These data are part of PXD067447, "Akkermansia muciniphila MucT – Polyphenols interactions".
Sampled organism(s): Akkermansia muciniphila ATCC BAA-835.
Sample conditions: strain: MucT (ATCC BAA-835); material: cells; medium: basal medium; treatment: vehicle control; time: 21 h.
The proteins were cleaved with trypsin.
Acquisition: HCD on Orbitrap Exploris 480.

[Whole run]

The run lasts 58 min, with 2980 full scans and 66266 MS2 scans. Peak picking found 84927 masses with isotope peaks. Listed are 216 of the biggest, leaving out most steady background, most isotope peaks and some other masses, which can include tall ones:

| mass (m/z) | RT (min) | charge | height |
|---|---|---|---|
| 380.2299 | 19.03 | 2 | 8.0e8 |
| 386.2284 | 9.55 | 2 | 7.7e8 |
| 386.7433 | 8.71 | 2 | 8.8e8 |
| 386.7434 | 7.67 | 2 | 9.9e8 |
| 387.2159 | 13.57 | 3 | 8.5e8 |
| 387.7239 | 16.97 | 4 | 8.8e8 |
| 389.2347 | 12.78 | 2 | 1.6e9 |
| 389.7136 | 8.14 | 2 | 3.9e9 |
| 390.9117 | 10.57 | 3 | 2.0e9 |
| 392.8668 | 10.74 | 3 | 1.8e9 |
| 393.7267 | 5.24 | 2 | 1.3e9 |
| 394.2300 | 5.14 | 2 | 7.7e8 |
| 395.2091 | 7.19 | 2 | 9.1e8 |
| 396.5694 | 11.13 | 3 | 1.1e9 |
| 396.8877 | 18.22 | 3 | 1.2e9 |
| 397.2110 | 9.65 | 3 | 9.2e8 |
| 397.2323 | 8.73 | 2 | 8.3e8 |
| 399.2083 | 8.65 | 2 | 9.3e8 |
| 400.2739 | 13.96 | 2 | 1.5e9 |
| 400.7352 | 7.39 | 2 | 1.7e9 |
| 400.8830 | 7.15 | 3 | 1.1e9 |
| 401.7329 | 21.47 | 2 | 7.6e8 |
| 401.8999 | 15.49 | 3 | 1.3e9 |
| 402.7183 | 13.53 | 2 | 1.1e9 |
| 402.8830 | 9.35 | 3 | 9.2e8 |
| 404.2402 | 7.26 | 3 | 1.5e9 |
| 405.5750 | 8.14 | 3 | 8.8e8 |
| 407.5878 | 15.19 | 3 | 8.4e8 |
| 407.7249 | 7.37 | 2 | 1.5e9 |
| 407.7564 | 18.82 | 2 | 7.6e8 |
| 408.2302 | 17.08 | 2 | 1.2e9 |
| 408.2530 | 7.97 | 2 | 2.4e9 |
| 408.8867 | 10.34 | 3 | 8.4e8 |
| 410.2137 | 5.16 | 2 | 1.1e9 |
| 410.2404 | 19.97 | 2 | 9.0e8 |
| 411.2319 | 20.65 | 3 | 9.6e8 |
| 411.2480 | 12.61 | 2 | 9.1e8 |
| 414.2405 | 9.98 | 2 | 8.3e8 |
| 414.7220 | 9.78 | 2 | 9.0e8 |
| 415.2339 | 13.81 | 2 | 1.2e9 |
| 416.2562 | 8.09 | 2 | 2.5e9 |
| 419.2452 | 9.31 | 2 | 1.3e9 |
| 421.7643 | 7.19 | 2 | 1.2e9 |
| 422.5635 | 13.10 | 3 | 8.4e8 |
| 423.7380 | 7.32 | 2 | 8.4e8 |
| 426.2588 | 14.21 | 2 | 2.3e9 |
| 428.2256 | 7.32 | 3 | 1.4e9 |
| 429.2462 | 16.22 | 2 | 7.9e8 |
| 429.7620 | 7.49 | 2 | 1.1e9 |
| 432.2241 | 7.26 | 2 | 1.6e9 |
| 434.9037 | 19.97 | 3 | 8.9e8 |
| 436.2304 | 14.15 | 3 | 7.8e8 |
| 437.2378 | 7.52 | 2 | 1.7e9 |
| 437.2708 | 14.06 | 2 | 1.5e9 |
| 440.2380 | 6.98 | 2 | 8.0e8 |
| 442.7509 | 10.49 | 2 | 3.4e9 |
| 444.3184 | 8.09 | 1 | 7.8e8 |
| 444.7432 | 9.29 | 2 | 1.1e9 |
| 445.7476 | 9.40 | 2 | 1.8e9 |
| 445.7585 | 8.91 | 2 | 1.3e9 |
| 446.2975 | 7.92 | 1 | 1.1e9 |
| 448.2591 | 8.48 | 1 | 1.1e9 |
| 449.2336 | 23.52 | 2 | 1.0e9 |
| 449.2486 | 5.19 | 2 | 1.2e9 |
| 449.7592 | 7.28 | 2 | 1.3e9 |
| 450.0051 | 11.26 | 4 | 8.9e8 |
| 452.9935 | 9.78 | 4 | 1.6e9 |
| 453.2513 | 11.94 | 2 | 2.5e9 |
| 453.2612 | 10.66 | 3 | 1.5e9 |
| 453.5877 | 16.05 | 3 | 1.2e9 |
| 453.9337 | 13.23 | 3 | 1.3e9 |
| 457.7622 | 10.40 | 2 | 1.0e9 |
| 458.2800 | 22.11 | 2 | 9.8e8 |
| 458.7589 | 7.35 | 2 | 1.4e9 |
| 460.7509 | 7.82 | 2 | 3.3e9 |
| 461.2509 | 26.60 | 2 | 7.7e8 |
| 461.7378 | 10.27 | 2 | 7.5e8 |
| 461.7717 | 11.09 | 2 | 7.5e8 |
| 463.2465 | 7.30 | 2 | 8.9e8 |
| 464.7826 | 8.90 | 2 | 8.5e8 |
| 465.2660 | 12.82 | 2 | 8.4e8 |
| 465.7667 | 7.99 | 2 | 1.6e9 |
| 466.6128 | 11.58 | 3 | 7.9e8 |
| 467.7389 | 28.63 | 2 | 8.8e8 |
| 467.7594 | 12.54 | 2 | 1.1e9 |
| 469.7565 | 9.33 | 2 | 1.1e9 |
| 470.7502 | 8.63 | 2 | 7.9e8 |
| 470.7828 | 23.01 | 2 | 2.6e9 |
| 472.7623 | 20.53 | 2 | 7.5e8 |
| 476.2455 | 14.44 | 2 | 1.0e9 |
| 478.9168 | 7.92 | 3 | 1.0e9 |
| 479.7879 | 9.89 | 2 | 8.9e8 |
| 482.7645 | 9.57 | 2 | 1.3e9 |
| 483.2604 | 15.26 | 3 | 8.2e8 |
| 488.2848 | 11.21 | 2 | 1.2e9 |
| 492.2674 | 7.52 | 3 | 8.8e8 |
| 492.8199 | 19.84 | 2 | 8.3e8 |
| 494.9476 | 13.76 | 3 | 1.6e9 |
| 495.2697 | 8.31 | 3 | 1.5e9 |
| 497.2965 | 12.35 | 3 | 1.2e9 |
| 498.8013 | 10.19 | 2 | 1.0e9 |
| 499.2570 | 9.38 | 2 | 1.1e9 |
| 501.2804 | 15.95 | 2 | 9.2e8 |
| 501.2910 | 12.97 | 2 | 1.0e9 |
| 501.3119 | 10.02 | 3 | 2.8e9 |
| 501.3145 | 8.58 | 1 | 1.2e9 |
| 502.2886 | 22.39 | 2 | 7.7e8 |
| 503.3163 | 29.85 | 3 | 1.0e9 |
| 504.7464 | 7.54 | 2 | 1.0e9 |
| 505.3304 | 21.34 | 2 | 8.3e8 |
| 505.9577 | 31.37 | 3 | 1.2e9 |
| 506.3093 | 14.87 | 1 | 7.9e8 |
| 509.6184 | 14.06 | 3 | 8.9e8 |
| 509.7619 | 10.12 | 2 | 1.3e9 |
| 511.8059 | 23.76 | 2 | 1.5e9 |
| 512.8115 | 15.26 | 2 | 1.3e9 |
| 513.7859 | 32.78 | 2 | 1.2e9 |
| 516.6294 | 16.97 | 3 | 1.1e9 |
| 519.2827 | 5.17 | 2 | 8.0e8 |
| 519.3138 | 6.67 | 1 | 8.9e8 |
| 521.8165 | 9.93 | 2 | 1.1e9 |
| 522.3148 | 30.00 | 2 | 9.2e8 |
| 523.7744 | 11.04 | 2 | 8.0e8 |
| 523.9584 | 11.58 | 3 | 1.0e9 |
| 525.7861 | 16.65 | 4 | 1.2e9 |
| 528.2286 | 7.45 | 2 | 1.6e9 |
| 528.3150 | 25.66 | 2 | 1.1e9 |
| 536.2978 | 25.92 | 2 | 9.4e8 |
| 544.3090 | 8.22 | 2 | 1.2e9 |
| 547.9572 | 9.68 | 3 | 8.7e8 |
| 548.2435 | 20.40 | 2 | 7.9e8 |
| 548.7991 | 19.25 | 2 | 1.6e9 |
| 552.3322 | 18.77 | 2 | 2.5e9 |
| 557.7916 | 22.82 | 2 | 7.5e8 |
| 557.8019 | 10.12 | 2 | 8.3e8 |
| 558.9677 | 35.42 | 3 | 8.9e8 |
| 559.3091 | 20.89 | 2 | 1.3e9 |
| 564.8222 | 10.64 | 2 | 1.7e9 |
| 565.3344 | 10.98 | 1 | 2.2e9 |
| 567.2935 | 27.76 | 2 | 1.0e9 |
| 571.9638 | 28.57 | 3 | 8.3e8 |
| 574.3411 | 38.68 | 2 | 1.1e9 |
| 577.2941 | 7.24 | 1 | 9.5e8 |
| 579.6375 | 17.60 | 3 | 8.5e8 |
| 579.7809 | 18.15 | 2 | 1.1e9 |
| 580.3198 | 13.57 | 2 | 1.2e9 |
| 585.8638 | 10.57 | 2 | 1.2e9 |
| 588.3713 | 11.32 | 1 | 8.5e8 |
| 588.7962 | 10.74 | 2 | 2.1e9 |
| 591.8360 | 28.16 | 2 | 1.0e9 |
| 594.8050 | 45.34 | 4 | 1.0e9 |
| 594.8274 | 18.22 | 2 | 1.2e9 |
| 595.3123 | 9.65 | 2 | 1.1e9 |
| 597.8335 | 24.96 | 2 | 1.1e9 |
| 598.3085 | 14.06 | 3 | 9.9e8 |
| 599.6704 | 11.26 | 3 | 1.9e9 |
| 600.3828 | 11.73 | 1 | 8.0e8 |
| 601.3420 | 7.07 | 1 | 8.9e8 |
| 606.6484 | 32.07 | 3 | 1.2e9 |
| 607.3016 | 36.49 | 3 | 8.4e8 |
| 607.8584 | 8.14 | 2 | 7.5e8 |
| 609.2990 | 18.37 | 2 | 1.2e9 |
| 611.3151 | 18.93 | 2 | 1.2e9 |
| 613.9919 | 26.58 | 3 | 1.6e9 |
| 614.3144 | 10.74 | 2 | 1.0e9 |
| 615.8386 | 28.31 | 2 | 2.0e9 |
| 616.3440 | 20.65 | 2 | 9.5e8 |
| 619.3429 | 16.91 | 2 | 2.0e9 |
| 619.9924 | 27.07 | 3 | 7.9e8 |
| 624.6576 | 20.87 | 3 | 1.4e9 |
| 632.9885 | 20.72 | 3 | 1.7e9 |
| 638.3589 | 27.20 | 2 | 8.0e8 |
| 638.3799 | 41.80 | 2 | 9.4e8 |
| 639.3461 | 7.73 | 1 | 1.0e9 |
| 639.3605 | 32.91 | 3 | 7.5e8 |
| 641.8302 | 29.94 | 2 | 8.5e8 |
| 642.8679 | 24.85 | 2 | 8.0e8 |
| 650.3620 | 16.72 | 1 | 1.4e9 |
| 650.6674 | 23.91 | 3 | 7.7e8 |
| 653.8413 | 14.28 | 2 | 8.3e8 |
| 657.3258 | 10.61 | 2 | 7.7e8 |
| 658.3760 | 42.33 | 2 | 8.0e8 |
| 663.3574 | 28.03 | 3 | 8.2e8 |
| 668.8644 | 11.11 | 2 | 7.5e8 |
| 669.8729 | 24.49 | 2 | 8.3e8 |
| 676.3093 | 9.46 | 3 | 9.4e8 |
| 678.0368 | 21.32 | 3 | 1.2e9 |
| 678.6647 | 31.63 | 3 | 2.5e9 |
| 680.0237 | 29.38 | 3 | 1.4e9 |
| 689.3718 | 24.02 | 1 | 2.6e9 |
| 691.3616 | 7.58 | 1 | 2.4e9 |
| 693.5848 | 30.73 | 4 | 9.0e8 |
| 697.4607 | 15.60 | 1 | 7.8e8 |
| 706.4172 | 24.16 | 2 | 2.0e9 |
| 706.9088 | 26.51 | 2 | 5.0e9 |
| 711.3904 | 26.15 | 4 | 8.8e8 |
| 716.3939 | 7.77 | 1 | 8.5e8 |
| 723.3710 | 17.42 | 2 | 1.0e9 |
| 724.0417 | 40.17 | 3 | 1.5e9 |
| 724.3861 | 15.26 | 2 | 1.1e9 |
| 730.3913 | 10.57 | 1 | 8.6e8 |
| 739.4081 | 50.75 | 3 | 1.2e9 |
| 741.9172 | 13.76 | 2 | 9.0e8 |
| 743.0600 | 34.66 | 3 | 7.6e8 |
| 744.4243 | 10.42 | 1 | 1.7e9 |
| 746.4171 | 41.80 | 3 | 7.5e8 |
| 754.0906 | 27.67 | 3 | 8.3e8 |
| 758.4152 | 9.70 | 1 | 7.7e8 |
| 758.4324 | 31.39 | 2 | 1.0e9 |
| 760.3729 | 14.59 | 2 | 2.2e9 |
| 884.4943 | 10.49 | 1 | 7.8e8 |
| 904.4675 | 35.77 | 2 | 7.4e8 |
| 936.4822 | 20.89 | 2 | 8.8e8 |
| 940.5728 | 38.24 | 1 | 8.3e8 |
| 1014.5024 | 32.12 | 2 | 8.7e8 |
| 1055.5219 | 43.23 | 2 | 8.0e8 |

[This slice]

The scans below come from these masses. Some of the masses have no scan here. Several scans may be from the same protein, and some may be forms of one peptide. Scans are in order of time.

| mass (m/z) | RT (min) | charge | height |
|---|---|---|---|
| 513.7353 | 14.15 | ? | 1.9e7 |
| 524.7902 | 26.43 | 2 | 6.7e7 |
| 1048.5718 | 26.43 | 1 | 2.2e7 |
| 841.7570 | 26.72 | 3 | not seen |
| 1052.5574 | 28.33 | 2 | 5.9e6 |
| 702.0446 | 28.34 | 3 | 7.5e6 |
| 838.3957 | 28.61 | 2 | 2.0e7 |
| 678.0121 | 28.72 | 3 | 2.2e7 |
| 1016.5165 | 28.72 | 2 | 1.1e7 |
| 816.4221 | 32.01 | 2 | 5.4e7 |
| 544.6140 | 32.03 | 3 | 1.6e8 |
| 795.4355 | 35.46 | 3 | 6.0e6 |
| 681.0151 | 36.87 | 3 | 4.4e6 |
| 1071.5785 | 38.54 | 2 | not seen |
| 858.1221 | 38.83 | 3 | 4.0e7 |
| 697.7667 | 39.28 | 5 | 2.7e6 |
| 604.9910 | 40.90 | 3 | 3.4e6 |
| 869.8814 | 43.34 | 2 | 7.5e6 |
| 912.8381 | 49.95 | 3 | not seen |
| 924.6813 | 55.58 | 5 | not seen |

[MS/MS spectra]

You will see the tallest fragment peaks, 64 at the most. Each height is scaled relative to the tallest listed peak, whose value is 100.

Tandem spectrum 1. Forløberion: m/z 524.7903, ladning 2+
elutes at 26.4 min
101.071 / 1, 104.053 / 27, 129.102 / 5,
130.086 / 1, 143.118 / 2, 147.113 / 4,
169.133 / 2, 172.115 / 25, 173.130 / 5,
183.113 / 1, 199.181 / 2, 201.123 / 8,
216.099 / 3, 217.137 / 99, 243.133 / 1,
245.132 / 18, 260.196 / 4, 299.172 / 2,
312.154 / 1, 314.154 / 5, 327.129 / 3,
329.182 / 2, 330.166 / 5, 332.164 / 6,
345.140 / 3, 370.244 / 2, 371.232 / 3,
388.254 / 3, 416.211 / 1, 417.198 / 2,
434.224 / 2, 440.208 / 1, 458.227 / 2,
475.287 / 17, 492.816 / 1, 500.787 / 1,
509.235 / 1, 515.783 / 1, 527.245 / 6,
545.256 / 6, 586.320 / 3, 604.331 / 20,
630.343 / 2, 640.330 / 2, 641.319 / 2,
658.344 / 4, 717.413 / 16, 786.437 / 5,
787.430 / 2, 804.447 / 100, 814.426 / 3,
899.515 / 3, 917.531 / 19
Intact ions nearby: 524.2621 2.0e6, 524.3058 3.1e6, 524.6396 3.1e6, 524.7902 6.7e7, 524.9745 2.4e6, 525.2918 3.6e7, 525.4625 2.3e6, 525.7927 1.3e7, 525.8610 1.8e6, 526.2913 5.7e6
Marked peaks:
147.113,y1 +K
260.196,y2 +I
388.254,y3 +Q
475.287,y4 +S
604.331,y5 +E
717.413,y6 +L
804.447,y7 +S
917.531,y8 +L
245.132,b2 +ML
332.164,b3 +S
129.102,y1-H2O
130.086,y1-NH3
370.244,y3-H2O
371.232,y3-NH3
586.320,y5-H2O
786.437,y7-H2O
899.515,y8-H2O
314.154,b3-H2O
217.137,a2
515.783,parent-H2O^2
173.130,internal LS-CO
183.113,internal LS-H2O
201.123,internal LS
216.099,internal SQ
243.133,internal LE
312.154,internal SLE-H2O
327.129,internal ESQ-H2O
329.182,internal SQI
330.166,internal SLE
345.140,internal ESQ
417.198,internal SLES
458.227,internal LESQ
101.071,imm Q
104.053,imm M
Candidate peptides:
#1 MLSLESQIK: 0.99

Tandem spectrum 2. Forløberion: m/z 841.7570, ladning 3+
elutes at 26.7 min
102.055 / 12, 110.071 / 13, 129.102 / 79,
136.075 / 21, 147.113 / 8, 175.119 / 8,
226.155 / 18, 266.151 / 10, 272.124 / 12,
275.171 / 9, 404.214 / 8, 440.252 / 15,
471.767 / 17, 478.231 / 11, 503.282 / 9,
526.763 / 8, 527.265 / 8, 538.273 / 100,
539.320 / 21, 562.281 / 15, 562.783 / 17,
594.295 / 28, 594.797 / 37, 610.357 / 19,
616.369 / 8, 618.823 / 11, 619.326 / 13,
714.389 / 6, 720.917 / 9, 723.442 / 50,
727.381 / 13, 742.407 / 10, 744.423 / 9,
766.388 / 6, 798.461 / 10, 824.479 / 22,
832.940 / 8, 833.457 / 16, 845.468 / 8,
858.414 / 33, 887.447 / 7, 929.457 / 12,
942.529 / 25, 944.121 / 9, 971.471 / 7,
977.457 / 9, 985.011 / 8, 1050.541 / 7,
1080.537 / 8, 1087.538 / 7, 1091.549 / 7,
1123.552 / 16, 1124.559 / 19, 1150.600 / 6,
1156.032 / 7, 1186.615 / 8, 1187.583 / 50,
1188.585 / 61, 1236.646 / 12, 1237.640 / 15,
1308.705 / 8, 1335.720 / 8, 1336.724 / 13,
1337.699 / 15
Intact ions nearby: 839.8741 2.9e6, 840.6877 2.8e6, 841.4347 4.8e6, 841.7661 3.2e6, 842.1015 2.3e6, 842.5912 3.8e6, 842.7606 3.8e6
Marked peaks:
147.113,y1 +K
977.457,y8
1187.583,y10 +PL
594.295,y10^2
832.940,y15^2
727.381,b7
858.414,b8 +M
478.231,b9^2 +P
526.763,b10^2 +P
1123.552,b11 +A
562.281,b11^2
1236.646,b12 +L
618.823,b12^2
1335.720,b13 +V
1188.585,b22^2
129.102,y1-H2O
1080.537,b20-NH3^2
266.151,internal PPA
102.055,imm E
527.265,b10^2 iso1
562.783,b11^2 iso1
594.797,y10^2 iso1
619.326,b12^2 iso1
1124.559,b11 iso1
1237.640,b12 iso1
1336.724,b13 iso1
Candidate peptides:
#1 SVRPTGEMPPALVPLNDDRMQAK at M+1: 0.80

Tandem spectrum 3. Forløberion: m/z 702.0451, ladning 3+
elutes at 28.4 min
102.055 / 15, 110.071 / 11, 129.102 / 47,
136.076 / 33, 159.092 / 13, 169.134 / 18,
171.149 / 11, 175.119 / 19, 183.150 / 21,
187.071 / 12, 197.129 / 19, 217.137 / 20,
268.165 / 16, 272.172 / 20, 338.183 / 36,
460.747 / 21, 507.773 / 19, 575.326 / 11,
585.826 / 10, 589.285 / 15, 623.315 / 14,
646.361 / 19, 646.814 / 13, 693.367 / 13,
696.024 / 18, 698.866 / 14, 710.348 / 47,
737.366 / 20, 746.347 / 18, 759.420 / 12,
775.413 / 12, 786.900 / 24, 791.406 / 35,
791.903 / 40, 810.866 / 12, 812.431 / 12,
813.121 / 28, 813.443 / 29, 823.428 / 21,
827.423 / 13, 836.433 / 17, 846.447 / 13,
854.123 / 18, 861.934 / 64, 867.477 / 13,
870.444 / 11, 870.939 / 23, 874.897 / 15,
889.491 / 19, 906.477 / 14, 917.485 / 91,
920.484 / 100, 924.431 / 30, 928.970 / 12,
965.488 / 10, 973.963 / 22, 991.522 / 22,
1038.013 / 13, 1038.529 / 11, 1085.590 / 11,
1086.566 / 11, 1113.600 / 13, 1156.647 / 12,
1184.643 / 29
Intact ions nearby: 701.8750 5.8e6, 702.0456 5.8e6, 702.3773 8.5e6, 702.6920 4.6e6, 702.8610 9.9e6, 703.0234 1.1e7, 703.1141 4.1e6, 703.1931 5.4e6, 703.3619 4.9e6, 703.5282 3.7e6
Marked peaks:
175.119,y1 +R
338.183,y2 +Y
623.315,y5 +GID
710.348,y6 +S
823.428,y7 +I
920.484,y8 +P
460.747,y8^2
991.522,y9 +A
786.900,y15^2
775.413,b6
846.447,b7 +A
917.485,b8 +A
507.773,b9^2 +P
1113.600,b10 +V
1184.643,b11 +A
889.491,a8
1156.647,a11
268.165,internal APV
136.076,imm Y
Candidate peptides:
#1 YVIRQDAAPVAPISGIDYR: 0.99

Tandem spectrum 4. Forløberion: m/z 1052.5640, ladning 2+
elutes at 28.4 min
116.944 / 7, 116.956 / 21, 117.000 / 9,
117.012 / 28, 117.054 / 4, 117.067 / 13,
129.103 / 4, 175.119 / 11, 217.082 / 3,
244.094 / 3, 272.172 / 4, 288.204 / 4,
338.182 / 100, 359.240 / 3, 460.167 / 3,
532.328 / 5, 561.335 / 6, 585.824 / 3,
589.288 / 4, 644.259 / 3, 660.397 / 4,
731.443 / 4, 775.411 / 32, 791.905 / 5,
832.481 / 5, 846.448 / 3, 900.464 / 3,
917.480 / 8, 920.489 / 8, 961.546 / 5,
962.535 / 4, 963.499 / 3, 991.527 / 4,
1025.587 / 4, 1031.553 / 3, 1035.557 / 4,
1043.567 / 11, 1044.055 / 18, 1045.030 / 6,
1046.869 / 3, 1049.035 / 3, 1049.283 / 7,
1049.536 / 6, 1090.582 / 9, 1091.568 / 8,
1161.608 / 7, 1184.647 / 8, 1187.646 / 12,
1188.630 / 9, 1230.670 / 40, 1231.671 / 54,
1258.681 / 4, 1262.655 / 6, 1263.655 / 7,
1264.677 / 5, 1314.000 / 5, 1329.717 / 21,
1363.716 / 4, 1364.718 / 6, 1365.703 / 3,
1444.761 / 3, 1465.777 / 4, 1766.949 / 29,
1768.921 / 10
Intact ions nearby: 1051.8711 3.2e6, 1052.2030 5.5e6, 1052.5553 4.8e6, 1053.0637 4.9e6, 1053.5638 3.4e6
Same neutral mass as scan 3, at another charge and at about the same time. Recurring here: that scan's b6, b7, b8, b11, y1, y2, y8 and y9.
Marked peaks:
175.119,y1 +R
338.182,y2 +Y
920.489,y8
991.527,y9 +A
1090.582,y10 +V
1187.646,y11 +P
1258.681,y12 +A
1329.717,y13 +A
1444.761,y14 +D
532.328,b4
775.411,b6 +QD
846.448,b7 +A
917.480,b8 +A
1184.647,b11 +PVA
1766.949,b17
900.464,b8-NH3
1264.677,b12-NH3
1043.567,parent-H2O^2
1044.055,parent-NH3^2
244.094,internal QD
Candidate peptides:
#1 YVIRQDAAPVAPISGIDYR: 0.99

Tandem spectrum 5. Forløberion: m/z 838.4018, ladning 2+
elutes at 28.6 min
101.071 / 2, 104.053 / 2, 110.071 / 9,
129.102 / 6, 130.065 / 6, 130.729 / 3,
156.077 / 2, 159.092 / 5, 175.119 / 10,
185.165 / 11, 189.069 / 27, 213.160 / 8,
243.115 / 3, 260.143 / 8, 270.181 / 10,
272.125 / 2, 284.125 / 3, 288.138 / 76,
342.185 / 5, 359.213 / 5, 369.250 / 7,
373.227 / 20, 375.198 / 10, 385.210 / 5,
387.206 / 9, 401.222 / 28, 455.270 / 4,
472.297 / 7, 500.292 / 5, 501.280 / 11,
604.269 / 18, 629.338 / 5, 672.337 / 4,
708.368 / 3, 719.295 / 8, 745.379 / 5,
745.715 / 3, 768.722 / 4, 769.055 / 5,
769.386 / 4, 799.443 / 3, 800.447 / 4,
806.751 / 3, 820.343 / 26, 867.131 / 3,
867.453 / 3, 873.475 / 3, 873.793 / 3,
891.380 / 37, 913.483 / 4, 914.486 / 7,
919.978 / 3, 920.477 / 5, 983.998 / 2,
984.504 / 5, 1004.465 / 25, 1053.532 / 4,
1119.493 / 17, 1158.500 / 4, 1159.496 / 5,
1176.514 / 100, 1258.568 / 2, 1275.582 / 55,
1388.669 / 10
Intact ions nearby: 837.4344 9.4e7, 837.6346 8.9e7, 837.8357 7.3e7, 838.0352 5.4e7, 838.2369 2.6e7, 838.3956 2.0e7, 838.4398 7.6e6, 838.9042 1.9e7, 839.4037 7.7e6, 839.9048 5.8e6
Marked peaks:
175.119,y1 +R
375.198,y3 +AE
604.269,y5 +ND
719.295,y6 +D
820.343,y7 +T
891.380,y8 +A
1004.465,y9 +L
1119.493,y10 +D
1176.514,y11 +G
1275.582,y12 +V
1388.669,y13 +I
189.069,b2 +MG
288.138,b3 +V
401.222,b4 +I
500.292,b5 +V
672.337,b7 +GD
1158.500,y11-H2O
1159.496,y11-NH3
260.143,a3
373.227,a4
472.297,a5
185.165,internal VI-CO
213.160,internal VI
270.181,internal GVI
272.125,internal VGD
369.250,internal GVIV
385.210,internal IVGD
104.053,imm M
Candidate peptides:
#1 MGVIVGDLATDNDAER: 0.99
Looks chimeric with: HRVTNWTLLRDQTTDAGHQALKAPADWSVNGIQPAGTR, charge 5, m/z 837.23; its peaks: y5 501.280, y6 629.338, y8 799.443, y9 913.483

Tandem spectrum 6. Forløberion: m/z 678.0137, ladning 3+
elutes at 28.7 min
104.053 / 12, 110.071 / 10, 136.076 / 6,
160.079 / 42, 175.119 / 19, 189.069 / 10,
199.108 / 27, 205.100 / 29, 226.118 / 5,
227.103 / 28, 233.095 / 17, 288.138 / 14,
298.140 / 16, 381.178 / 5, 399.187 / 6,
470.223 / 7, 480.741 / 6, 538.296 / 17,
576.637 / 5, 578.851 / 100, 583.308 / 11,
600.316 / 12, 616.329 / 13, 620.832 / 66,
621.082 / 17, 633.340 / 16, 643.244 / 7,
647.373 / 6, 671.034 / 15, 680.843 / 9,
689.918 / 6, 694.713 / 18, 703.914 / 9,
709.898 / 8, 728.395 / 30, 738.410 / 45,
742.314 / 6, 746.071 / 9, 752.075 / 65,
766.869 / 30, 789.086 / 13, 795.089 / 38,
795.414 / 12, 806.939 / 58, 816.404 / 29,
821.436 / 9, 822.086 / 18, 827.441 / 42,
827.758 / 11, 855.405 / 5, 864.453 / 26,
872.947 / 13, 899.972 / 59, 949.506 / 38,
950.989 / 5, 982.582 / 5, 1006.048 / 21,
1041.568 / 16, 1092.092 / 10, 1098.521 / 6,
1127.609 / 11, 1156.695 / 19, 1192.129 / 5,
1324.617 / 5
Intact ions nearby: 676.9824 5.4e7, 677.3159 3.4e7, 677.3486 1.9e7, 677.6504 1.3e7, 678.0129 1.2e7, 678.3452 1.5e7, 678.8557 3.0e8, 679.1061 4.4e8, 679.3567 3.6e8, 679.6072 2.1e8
Relative to scan 5, this peptide measures about 356.23 Da heavier. Recurring here: scan 5's b2, b3 and y1.
Marked peaks:
175.119,y1 +R
480.741,y8^2
680.843,y12^2
766.869,y14^2 +GD
816.404,y15^2 +V
872.947,y16^2 +I
950.989,y18^2 +GV
189.069,b2 +MG
288.138,b3 +V
104.053,imm M
Candidate peptides:
#1 MGVIVGDLATDNDAERLSR: 0.90

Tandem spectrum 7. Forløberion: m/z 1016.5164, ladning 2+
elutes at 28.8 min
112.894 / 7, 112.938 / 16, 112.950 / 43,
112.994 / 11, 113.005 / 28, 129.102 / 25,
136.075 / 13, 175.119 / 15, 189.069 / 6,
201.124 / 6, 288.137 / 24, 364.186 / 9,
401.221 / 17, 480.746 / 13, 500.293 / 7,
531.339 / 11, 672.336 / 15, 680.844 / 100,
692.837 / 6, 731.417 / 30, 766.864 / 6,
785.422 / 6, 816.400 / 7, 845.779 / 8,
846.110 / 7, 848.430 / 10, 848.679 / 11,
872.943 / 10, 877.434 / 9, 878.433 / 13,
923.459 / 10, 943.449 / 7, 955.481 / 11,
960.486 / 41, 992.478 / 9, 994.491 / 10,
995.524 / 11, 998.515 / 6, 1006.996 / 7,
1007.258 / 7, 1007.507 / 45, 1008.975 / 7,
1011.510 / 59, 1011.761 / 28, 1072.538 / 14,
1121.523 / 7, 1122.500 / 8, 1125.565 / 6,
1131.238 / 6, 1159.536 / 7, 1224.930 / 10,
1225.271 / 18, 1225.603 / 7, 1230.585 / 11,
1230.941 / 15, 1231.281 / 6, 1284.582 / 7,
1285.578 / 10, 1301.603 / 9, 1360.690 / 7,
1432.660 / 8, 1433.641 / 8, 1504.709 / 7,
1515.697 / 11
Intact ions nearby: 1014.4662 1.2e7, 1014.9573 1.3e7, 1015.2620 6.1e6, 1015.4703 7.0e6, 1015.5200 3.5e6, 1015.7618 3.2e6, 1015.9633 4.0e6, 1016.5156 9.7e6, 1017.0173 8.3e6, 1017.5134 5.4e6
The same neutral mass as scan 6, at another charge and at about the same time. Recurring here: that scan's b2, b3, y1, y12^2, y14^2, y15^2 and y16^2.
Marked peaks:
175.119,y1 +R
531.339,y4 +RLS
731.417,y6 +AE
960.486,y8 +ND
1360.690,y12
680.844,y12^2
766.864,y14^2 +GD
816.400,y15^2 +V
872.943,y16^2 +I
189.069,b2 +MG
288.137,b3 +V
401.221,b4 +I
500.293,b5 +V
672.336,b7 +GD
785.422,b8 +L
1072.538,b11 +ATD
1301.603,b13 +ND
943.449,y8-NH3
1159.536,y10-NH3
1515.697,y14-NH3
1284.582,b13-NH3
1007.507,parent-H2O^2
201.124,internal LS
1285.578,b13-NH3 iso1
Candidate peptides:
#1 MGVIVGDLATDNDAERLSR: 0.99

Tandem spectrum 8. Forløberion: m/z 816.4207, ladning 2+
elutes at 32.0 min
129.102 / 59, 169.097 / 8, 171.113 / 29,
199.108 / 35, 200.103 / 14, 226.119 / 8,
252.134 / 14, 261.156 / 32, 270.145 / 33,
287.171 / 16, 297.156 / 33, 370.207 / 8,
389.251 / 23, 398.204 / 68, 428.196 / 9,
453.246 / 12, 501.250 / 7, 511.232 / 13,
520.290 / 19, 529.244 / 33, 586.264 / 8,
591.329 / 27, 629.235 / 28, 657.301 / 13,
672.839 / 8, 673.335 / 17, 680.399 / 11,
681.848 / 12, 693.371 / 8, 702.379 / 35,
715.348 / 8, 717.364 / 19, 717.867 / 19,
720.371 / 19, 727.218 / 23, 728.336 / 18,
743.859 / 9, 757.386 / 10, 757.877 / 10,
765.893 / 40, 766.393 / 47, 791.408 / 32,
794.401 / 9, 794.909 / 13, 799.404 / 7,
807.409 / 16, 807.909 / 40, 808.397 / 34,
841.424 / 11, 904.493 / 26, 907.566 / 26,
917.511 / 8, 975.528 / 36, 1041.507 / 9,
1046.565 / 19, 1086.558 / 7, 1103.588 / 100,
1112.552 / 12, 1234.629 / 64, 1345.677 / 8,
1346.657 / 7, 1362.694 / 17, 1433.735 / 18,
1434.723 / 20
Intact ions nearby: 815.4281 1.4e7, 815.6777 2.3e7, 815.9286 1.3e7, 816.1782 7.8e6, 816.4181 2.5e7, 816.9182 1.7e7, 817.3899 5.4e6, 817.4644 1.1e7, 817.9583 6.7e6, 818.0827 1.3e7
Marked peaks:
261.156,y2 +NK
389.251,y3 +K
520.290,y4 +M
591.329,y5 +A
720.371,y6 +E
791.408,y7 +A
904.493,y8 +L
975.528,y9 +A
1046.565,y10 +A
1103.588,y11 +G
1234.629,y12 +M
1362.694,y13 +Q
681.848,y13^2
1433.735,y14 +A
717.364,y14^2
765.893,y15^2 +P
199.108,b2 +TP
270.145,b3 +A
398.204,b4 +Q
529.244,b5 +M
586.264,b6 +G
657.301,b7 +A
728.336,b8 +A
841.424,b9 +L
1041.507,b11 +AE
129.102,y1-H2O
1086.558,y11-NH3
672.839,y13-H2O^2
673.335,y13-NH3^2
757.386,y15-NH3^2
252.134,b3-H2O
511.232,b5-H2O
171.113,a2
370.207,a4
501.250,a5
807.409,parent-H2O^2
807.909,parent-NH3^2
169.097,internal PA
200.103,internal AQ
297.156,internal PAQ
428.196,internal PAQM
717.867,y14^2 iso1
766.393,y15^2 iso1
Candidate peptides:
#1 TPAQMGAALAEAMKNK: 0.99

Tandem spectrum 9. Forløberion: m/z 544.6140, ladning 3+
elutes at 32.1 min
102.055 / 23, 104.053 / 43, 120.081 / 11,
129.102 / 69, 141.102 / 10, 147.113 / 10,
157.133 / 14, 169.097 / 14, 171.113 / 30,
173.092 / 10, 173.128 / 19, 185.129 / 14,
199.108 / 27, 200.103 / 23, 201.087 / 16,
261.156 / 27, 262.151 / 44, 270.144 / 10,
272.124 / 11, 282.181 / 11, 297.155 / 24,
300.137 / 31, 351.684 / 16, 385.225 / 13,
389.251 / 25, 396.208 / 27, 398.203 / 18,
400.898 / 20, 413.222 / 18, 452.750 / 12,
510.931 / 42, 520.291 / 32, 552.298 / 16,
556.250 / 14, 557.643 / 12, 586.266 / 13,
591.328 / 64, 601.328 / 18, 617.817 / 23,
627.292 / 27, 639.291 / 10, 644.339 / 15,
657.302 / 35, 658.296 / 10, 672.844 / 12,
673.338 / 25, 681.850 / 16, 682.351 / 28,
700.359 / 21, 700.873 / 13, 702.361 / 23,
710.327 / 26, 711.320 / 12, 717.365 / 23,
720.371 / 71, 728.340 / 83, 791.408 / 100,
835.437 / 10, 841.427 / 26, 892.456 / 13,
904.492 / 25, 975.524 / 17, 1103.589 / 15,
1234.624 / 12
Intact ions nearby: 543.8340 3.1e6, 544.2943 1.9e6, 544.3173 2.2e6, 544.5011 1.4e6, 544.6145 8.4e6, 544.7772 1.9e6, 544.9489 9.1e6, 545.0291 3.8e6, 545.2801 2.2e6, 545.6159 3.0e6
The same neutral mass as scan 8, at another charge and at about the same time. Recurring here: scan 8's y6, y7, y8, y9, y11, y12, y13^2 and y14^2.
Marked peaks:
147.113,y1 +K
261.156,y2 +N
389.251,y3 +K
520.291,y4 +M
591.328,y5 +A
720.371,y6 +E
791.408,y7 +A
396.208,y7^2
904.492,y8 +L
452.750,y8^2
975.524,y9 +A
1103.589,y11 +GA
552.298,y11^2
1234.624,y12 +M
617.817,y12^2
681.850,y13^2 +Q
717.365,y14^2 +A
510.931,y15^3 +P
199.108,b2 +TP
270.144,b3 +A
398.203,b4 +Q
586.266,b6 +MG
657.302,b7 +A
728.340,b8 +A
841.427,b9 +L
129.102,y1-H2O
702.361,y6-H2O
351.684,y6-H2O^2
672.844,y13-H2O^2
673.338,y13-NH3^2
639.291,b7-H2O
710.327,b8-H2O
171.113,a2
141.102,internal PA-CO
157.133,internal AL-CO
169.097,internal PA
173.092,internal AE-CO
185.129,internal AL
200.103,internal AQ
201.087,internal AE
272.124,internal AEA
297.155,internal PAQ
102.055,imm E
104.053,imm M
Candidate peptides:
#1 TPAQMGAALAEAMKNK: 0.99

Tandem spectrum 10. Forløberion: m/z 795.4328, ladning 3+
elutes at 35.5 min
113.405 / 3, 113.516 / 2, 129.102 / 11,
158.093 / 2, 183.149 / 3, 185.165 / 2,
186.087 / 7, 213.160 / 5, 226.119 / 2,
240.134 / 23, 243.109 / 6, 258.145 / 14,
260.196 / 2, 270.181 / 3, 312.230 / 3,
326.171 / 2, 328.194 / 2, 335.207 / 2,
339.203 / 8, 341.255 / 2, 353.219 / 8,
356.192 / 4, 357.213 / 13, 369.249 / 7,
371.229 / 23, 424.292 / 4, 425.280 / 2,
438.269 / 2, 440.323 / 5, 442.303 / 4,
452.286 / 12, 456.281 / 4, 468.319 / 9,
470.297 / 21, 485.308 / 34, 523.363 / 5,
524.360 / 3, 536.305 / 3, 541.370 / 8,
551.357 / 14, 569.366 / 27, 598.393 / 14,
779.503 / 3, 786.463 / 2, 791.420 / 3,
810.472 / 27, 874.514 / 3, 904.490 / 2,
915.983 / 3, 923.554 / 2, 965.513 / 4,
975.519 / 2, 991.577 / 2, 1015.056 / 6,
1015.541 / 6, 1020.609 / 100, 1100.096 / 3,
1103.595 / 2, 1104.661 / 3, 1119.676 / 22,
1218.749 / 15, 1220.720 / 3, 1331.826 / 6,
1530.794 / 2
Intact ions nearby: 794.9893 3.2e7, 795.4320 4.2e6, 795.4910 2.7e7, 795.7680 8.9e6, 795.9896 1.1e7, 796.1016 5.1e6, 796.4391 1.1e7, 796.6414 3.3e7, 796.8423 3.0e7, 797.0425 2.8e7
Compared with scan 8, this peptide measures about 752.45 Da heavier. Recurring here: that scan's y7, y8, y9 and y11.
Marked peaks:
791.420,y7
904.490,y8 +L
975.519,y9 +A
1103.595,y11 +GA
1530.794,y15
915.983,y18^2 +AKT
965.513,y19^2 +V
1015.056,y20^2 +V
1100.096,y22^2 +GI
186.087,b2 +NA
243.109,b3 +G
356.192,b4 +I
129.102,y1-H2O
158.093,a2
Candidate peptides:
#1 NAGIVVAKTPAQMGAALAEAMKNK: 0.90
Looks chimeric with: EKIVVPIPDIPQLK, charge 2, m/z 794.99; its peaks: b2 258.145, y2 260.196, b3 371.229, b4 470.297, y4 485.308, b5 569.366, y5 598.393, b7 779.503, y7 810.472, y8 923.554, b9 991.577, y9 1020.609, b10 1104.661, y10 1119.676, y11 1218.749, y12 1331.826

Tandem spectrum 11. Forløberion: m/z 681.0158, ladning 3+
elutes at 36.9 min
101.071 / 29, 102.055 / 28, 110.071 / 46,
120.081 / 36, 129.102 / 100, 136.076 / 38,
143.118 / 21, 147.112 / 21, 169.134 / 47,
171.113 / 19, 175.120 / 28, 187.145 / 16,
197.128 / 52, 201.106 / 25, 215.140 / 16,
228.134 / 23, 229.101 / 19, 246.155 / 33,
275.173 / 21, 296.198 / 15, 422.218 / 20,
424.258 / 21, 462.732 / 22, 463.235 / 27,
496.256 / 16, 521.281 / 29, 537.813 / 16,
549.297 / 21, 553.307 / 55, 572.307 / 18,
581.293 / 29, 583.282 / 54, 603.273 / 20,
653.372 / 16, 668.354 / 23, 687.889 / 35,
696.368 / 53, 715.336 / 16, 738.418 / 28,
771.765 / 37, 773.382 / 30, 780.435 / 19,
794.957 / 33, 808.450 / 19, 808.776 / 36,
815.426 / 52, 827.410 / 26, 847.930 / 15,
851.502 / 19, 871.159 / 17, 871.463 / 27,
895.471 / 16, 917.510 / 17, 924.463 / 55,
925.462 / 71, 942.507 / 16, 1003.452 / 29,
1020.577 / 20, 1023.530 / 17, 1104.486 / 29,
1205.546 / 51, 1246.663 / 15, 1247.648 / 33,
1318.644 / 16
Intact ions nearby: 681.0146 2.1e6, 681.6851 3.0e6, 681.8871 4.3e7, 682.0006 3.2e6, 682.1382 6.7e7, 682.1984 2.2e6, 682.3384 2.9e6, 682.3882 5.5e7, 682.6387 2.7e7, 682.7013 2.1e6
Marked peaks:
175.120,y1 +R
246.155,y2 +A
1003.452,y9
1104.486,y10 +T
1205.546,y11 +T
603.273,y11^2
1318.644,y12 +I
773.382,y14^2 +VQ
715.336,y13-NH3^2
1020.577,b10-H2O
925.462,b18-NH3^2
296.198,internal PVV
424.258,internal PVVQ
101.071,imm Q
110.071,imm H
Candidate peptides:
#1 ADIPVVQITTGTMCHLDAR: 0.90
Looks chimeric with: RIPADQVDQLLTPIFDREAIKSAK, charge 4, m/z 681.88; its peaks: y1 147.112, b5 553.307, b7 780.435, b8 895.471, b9 1023.530

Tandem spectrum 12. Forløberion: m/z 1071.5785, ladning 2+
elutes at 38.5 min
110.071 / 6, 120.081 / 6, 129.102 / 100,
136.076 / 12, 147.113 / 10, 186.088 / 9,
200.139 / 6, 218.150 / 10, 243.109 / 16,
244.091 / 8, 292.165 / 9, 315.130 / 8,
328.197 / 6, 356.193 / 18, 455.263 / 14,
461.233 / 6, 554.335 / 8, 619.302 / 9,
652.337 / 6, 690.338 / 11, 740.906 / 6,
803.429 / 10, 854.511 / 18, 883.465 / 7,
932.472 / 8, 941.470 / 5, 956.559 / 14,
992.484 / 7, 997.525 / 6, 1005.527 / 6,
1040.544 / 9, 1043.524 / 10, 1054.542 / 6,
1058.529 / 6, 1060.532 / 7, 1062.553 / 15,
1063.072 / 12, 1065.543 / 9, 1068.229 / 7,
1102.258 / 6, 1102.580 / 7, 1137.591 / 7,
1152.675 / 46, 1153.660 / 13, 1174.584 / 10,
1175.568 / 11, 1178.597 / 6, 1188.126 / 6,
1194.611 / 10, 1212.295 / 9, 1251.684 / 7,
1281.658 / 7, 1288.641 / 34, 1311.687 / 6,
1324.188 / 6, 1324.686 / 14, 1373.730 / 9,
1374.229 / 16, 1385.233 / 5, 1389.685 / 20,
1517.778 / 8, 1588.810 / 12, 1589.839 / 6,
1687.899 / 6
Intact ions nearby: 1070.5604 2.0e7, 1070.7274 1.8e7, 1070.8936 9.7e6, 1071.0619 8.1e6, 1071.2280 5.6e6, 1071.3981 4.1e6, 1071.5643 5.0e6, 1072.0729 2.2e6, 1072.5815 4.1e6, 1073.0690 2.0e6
Relative to scan 10, the neutral mass is about 242.13 Da lighter. The peaks in common include that scan's b2, b3 and b4. Shifted by that mass: scan 10's y15 to 1288.641 (y13 here).
Marked peaks:
147.113,y1 +K
992.484,y10
1288.641,y13 +PAQ
1389.685,y14 +T
1517.778,y15 +K
1588.810,y16 +A
1687.899,y17 +V
186.088,b2 +NA
243.109,b3 +G
356.193,b4 +I
455.263,b5 +V
554.335,b6 +V
854.511,b9 +AKT
740.906,b16^2
129.102,y1-H2O
328.197,a4
1062.553,parent-H2O^2
1063.072,parent-NH3^2
Candidate peptides:
#1 NAGIVVAKTPAQMGAALAEAMK: 0.98

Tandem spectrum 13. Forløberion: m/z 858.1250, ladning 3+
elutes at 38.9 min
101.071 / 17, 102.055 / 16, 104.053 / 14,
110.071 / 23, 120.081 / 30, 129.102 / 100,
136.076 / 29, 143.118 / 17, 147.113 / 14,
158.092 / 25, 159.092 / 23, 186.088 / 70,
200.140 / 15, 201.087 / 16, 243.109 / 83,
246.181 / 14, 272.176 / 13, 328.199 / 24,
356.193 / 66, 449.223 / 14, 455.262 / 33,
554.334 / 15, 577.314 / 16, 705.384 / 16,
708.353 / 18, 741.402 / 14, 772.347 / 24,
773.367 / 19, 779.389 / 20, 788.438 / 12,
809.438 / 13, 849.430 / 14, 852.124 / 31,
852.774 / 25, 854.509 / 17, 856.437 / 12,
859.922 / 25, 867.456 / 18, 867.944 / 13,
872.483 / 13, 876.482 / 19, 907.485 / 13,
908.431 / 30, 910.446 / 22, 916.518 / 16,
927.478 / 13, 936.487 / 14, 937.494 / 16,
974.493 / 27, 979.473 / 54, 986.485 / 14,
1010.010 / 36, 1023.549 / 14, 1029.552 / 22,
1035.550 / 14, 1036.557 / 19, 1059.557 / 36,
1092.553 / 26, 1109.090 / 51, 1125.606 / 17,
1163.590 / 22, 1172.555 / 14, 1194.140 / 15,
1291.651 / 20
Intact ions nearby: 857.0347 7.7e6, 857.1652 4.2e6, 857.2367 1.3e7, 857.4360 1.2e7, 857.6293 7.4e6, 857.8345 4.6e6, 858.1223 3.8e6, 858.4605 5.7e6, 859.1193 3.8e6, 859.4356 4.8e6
Relative to scan 10, this peptide measures about 188.08 Da heavier. The peaks in common include that scan's b2, b3 and b4. Moved by the same mass, divided by the ion's charge: that scan's y8 to 1092.553 (y10 here), y9 to 1163.590 (y11 here), y11 to 1291.651 (y13 here), y18^2 to 1010.010 (y20^2 here), y19^2 to 1059.557 (y21^2 here).
Marked peaks:
449.223,y4
577.314,y5 +K
708.353,y6 +M
779.389,y7 +A
908.431,y8 +E
979.473,y9 +A
1092.553,y10 +L
1163.590,y11 +A
1291.651,y13 +GA
859.922,y17^2
910.446,y18^2 +T
974.493,y19^2 +K
1010.010,y20^2 +A
1059.557,y21^2 +V
1109.090,y22^2 +V
1194.140,y24^2 +GI
186.088,b2 +NA
243.109,b3 +G
356.193,b4 +I
455.262,b5 +V
554.334,b6 +V
854.509,b9 +AKT
705.384,b15^2
788.438,b17-H2O^2
158.092,a2
328.199,a4
852.124,parent-H2O^3
200.140,internal AK
201.087,internal AE
101.071,imm Q
102.055,imm E
104.053,imm M
Candidate peptides:
#1 NAGIVVAKTPAQMGAALAEAMKNKGM: 0.90

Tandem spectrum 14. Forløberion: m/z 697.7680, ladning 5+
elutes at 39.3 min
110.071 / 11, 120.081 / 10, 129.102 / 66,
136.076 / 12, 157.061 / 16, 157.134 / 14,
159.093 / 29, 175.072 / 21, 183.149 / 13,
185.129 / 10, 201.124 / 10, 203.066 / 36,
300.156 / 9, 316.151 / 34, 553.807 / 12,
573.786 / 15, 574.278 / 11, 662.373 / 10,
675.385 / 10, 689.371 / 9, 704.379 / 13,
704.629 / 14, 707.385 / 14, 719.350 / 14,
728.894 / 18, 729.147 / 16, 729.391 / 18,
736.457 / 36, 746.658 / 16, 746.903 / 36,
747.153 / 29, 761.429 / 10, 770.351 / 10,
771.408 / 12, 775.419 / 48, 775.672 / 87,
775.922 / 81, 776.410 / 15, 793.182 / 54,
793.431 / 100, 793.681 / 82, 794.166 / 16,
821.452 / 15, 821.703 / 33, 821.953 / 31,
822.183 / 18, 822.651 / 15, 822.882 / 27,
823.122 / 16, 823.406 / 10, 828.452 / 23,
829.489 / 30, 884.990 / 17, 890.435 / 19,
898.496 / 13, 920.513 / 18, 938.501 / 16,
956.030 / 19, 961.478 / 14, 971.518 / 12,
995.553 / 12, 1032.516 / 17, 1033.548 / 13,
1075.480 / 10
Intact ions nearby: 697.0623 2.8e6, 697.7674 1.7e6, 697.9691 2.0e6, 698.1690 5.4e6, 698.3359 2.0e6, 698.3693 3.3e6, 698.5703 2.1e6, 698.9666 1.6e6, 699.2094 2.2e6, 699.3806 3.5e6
Marked peaks:
662.373,y6
898.496,y8 +HV
553.807,y10^2 +HA
707.385,y13^2 +VAH
828.452,y15^2 +NK
884.990,y16^2 +L
920.513,y17^2 +A
956.030,y18^2 +A
675.385,y19^3 +L
938.501,y26^3
971.518,y27^3 +V
1033.548,y29^3 +DA
203.066,b2 +SD
316.151,b3 +L
823.406,b16^2
129.102,y1-H2O
175.072,a2
300.156,internal DLA
110.071,imm H
120.081,imm F
Candidate peptides:
#1 SDLADAVDFNRDAALAALNKVAHHAHVIEVSSK: 0.90

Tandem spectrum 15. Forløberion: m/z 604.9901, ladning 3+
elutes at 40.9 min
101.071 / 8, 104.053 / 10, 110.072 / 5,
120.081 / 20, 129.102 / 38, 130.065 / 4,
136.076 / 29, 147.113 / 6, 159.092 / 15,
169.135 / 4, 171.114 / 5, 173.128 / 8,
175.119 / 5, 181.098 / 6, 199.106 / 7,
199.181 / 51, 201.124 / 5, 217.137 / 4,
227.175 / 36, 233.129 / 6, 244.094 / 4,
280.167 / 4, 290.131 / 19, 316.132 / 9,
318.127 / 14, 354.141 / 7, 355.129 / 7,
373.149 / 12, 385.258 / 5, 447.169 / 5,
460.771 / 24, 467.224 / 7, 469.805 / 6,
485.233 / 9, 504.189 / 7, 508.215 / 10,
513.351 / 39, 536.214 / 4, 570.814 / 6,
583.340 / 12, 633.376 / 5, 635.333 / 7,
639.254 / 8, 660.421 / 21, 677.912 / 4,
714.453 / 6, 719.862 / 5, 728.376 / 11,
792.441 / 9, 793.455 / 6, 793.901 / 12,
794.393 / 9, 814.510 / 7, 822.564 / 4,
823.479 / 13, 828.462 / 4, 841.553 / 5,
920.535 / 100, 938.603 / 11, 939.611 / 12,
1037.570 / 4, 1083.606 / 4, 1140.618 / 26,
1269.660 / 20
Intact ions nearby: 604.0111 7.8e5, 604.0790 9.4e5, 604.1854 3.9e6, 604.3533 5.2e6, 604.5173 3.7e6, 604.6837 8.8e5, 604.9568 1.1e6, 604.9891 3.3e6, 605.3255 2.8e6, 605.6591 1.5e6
Marked peaks:
147.113,y1 +K
513.351,y4 +PLR
660.421,y5 +F
823.479,y6 +Y
920.535,y7 +P
460.771,y7^2
1083.606,y8 +Y
1140.618,y9 +G
570.814,y9^2
1269.660,y10 +E
635.333,y10^2
728.376,y11^2 +W
793.901,y12^2 +M
227.175,b2 +IL
129.102,y1-H2O
719.862,y11-NH3^2
199.181,a2
290.131,internal MW-CO
316.132,internal WE
318.127,internal MW
373.149,internal WEG
447.169,internal MWE
504.189,internal MWEG
536.214,internal WEGY
104.053,imm M
120.081,imm F
136.076,imm Y
159.092,imm W
Candidate peptides:
#1 ILMWEGYPYFPLRK: 0.99

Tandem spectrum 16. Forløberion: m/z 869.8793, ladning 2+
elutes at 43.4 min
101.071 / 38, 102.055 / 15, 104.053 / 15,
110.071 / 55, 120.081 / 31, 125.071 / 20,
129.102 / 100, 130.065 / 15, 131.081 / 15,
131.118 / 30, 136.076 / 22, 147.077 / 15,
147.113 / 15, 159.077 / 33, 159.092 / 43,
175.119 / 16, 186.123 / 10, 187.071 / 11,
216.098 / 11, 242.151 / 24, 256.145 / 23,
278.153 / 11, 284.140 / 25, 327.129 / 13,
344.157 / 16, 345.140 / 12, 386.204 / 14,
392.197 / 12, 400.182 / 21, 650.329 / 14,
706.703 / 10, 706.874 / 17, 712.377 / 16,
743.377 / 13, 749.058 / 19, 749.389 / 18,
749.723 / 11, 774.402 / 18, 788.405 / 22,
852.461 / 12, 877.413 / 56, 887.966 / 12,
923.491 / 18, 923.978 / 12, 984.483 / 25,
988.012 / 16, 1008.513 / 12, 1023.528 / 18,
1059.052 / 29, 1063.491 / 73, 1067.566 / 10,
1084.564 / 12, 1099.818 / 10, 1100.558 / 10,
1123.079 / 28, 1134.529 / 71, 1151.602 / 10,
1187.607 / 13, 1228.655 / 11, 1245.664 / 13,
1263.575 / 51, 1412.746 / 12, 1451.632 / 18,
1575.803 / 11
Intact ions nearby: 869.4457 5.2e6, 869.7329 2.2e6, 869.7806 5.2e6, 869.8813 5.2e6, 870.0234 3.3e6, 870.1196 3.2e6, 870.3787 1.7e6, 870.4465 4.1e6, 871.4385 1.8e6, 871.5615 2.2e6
Marked peaks:
175.119,y1 +R
774.402,y6
877.413,y7 +C
1063.491,y8 +W
1134.529,y9 +A
1263.575,y10 +E
1451.632,y12 +GM
159.077,b2 +TG
345.140,b4 +EG
386.204,y3-NH3
327.129,b4-H2O
131.081,a2
102.055,imm E
104.053,imm M
159.092,imm W
Candidate peptides:
#1 TGEGMEAWCEEIVER: 0.99

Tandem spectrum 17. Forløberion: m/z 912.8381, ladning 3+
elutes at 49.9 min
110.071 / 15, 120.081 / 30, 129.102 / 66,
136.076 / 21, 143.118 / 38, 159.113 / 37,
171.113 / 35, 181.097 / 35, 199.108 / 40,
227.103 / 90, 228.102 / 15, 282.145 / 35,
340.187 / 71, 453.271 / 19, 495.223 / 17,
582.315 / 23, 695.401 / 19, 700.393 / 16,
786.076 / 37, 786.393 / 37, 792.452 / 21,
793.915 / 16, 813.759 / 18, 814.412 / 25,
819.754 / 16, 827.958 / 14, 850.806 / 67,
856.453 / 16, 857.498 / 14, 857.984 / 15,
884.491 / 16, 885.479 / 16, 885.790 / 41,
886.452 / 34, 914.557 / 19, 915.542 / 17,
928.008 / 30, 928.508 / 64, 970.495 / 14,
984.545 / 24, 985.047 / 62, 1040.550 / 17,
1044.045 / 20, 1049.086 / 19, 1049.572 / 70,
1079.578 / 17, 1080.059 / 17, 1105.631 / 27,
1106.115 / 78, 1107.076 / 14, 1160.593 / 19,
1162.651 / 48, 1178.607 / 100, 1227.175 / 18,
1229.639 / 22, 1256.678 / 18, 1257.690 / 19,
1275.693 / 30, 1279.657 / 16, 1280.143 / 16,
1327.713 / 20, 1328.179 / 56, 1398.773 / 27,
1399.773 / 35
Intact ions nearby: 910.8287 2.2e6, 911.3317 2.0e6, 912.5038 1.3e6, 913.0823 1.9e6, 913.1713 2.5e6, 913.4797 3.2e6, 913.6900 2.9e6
Marked peaks:
914.557,y7
1257.690,y10 +N[Deamidated]EV
1399.773,y12 +AA
700.393,y12^2
792.452,y14^2 +AI
827.958,y15^2 +A
928.508,y17^2 +SN
985.047,y18^2 +L
1049.572,y19^2 +E
1106.115,y20^2 +L
1162.651,y21^2 +I
1227.175,y22^2 +E
1275.693,y23^2 +P
850.806,y23^3
1040.550,y19-H2O^2
159.113,a2
695.401,internal PEILEL
Candidate peptides:
#1 SVPEILELSNAAIAAN[Deamidated]EVQIEKQLR: 0.50
#2 SVPEILELSNAAIAANEVQ[Deamidated]IEKQLR: 0.25
#3 SVPEILELSNAAIAANEVQIEKQ[Deamidated]LR: 0.20

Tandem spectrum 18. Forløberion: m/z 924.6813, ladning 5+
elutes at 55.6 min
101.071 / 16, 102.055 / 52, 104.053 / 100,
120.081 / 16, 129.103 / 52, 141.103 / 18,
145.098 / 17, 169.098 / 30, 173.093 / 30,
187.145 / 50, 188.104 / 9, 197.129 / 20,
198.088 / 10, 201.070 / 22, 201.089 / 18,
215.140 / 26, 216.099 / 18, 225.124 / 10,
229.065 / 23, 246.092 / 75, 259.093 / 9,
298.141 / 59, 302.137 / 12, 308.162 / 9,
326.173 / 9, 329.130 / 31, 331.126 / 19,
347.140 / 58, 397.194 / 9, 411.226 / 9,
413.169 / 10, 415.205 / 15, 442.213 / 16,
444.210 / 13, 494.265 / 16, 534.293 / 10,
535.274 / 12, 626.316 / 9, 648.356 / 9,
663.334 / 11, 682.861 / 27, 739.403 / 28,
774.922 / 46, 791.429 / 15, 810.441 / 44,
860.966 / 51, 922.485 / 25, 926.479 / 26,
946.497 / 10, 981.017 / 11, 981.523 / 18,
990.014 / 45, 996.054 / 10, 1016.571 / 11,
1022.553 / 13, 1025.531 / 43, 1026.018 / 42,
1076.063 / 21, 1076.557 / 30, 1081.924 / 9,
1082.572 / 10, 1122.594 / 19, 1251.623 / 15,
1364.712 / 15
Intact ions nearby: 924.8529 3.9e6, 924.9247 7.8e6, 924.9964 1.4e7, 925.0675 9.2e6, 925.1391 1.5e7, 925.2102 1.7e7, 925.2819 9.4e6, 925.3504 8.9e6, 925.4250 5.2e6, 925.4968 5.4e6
Marked peaks: no assignments
Candidate peptides: unidentified

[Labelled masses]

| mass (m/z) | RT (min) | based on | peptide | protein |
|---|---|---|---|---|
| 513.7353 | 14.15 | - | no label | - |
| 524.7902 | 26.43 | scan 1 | MLSLESQIK | nuoC |
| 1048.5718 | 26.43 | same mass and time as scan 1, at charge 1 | MLSLESQIK | nuoC |
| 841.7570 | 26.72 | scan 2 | SVRPTGEMPPALVPLNDDRMQAK at M+1 (uncertain) | DNA 3'-5' helicase (B2UPY5), if the peptide is right |
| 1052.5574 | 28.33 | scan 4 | YVIRQDAAPVAPISGIDYR | DNA 3'-5' helicase (B2UPY5) |
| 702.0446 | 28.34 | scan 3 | YVIRQDAAPVAPISGIDYR | DNA 3'-5' helicase (B2UPY5) |
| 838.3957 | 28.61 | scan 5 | MGVIVGDLATDNDAER | Hydrogenase accessory protein HypB (B2UKU9) |
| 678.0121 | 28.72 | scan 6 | MGVIVGDLATDNDAERLSR | Hydrogenase accessory protein HypB (B2UKU9) |
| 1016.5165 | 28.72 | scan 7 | MGVIVGDLATDNDAERLSR | Hydrogenase accessory protein HypB (B2UKU9) |
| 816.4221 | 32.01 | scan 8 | TPAQMGAALAEAMKNK | sucD |
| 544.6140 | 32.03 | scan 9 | TPAQMGAALAEAMKNK | sucD |
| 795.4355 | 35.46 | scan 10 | NAGIVVAKTPAQMGAALAEAMKNK | sucD |
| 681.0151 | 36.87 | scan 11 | ADIPVVQITTGTMCHLDAR | Hydrogenase accessory protein HypB (B2UKU9) |
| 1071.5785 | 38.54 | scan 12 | NAGIVVAKTPAQMGAALAEAMK | sucD |
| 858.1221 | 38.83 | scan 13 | NAGIVVAKTPAQMGAALAEAMKNKGM | sucD |
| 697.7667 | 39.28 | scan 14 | SDLADAVDFNRDAALAALNKVAHHAHVIEVSSK | Hydrogenase accessory protein HypB (B2UKU9) |
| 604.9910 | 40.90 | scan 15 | ILMWEGYPYFPLRK | nuoC |
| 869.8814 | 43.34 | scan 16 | TGEGMEAWCEEIVER | Hydrogenase accessory protein HypB (B2UKU9) |
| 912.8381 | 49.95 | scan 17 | SVPEILELSNAAIAAN[Deamidated]EVQIEKQLR (site uncertain) | DNA 3'-5' helicase (B2UPY5) |
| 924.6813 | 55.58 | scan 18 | no label | - |

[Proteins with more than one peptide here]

- Scans 1 and 15: 2 peptides of NADH-quinone oxidoreductase subunit C (nuoC, B2UPT7). These scans cover residues 1-9 and 135-148 of its 194 residues.
- Scans 3, 4 and 17: 2 peptides of DNA 3'-5' helicase (Amuc_0683, B2UPY5). These scans cover residues 5-23 and 307-331 of its 669 residues. Scan 2 may belong here too.
- Scans 5, 6, 7, 11, 14 and 16: 5 peptides of Hydrogenase accessory protein HypB (Amuc_1398, B2UKU9). These scans cover residues 76-113 and 182-229 of its 246 residues.
- Scans 8, 9, 10, 12 and 13: 4 peptides of Succinate--CoA ligase [ADP-forming] subunit alpha (sucD, B2UMH4). These scans cover residues 270-295 of its 295 residues.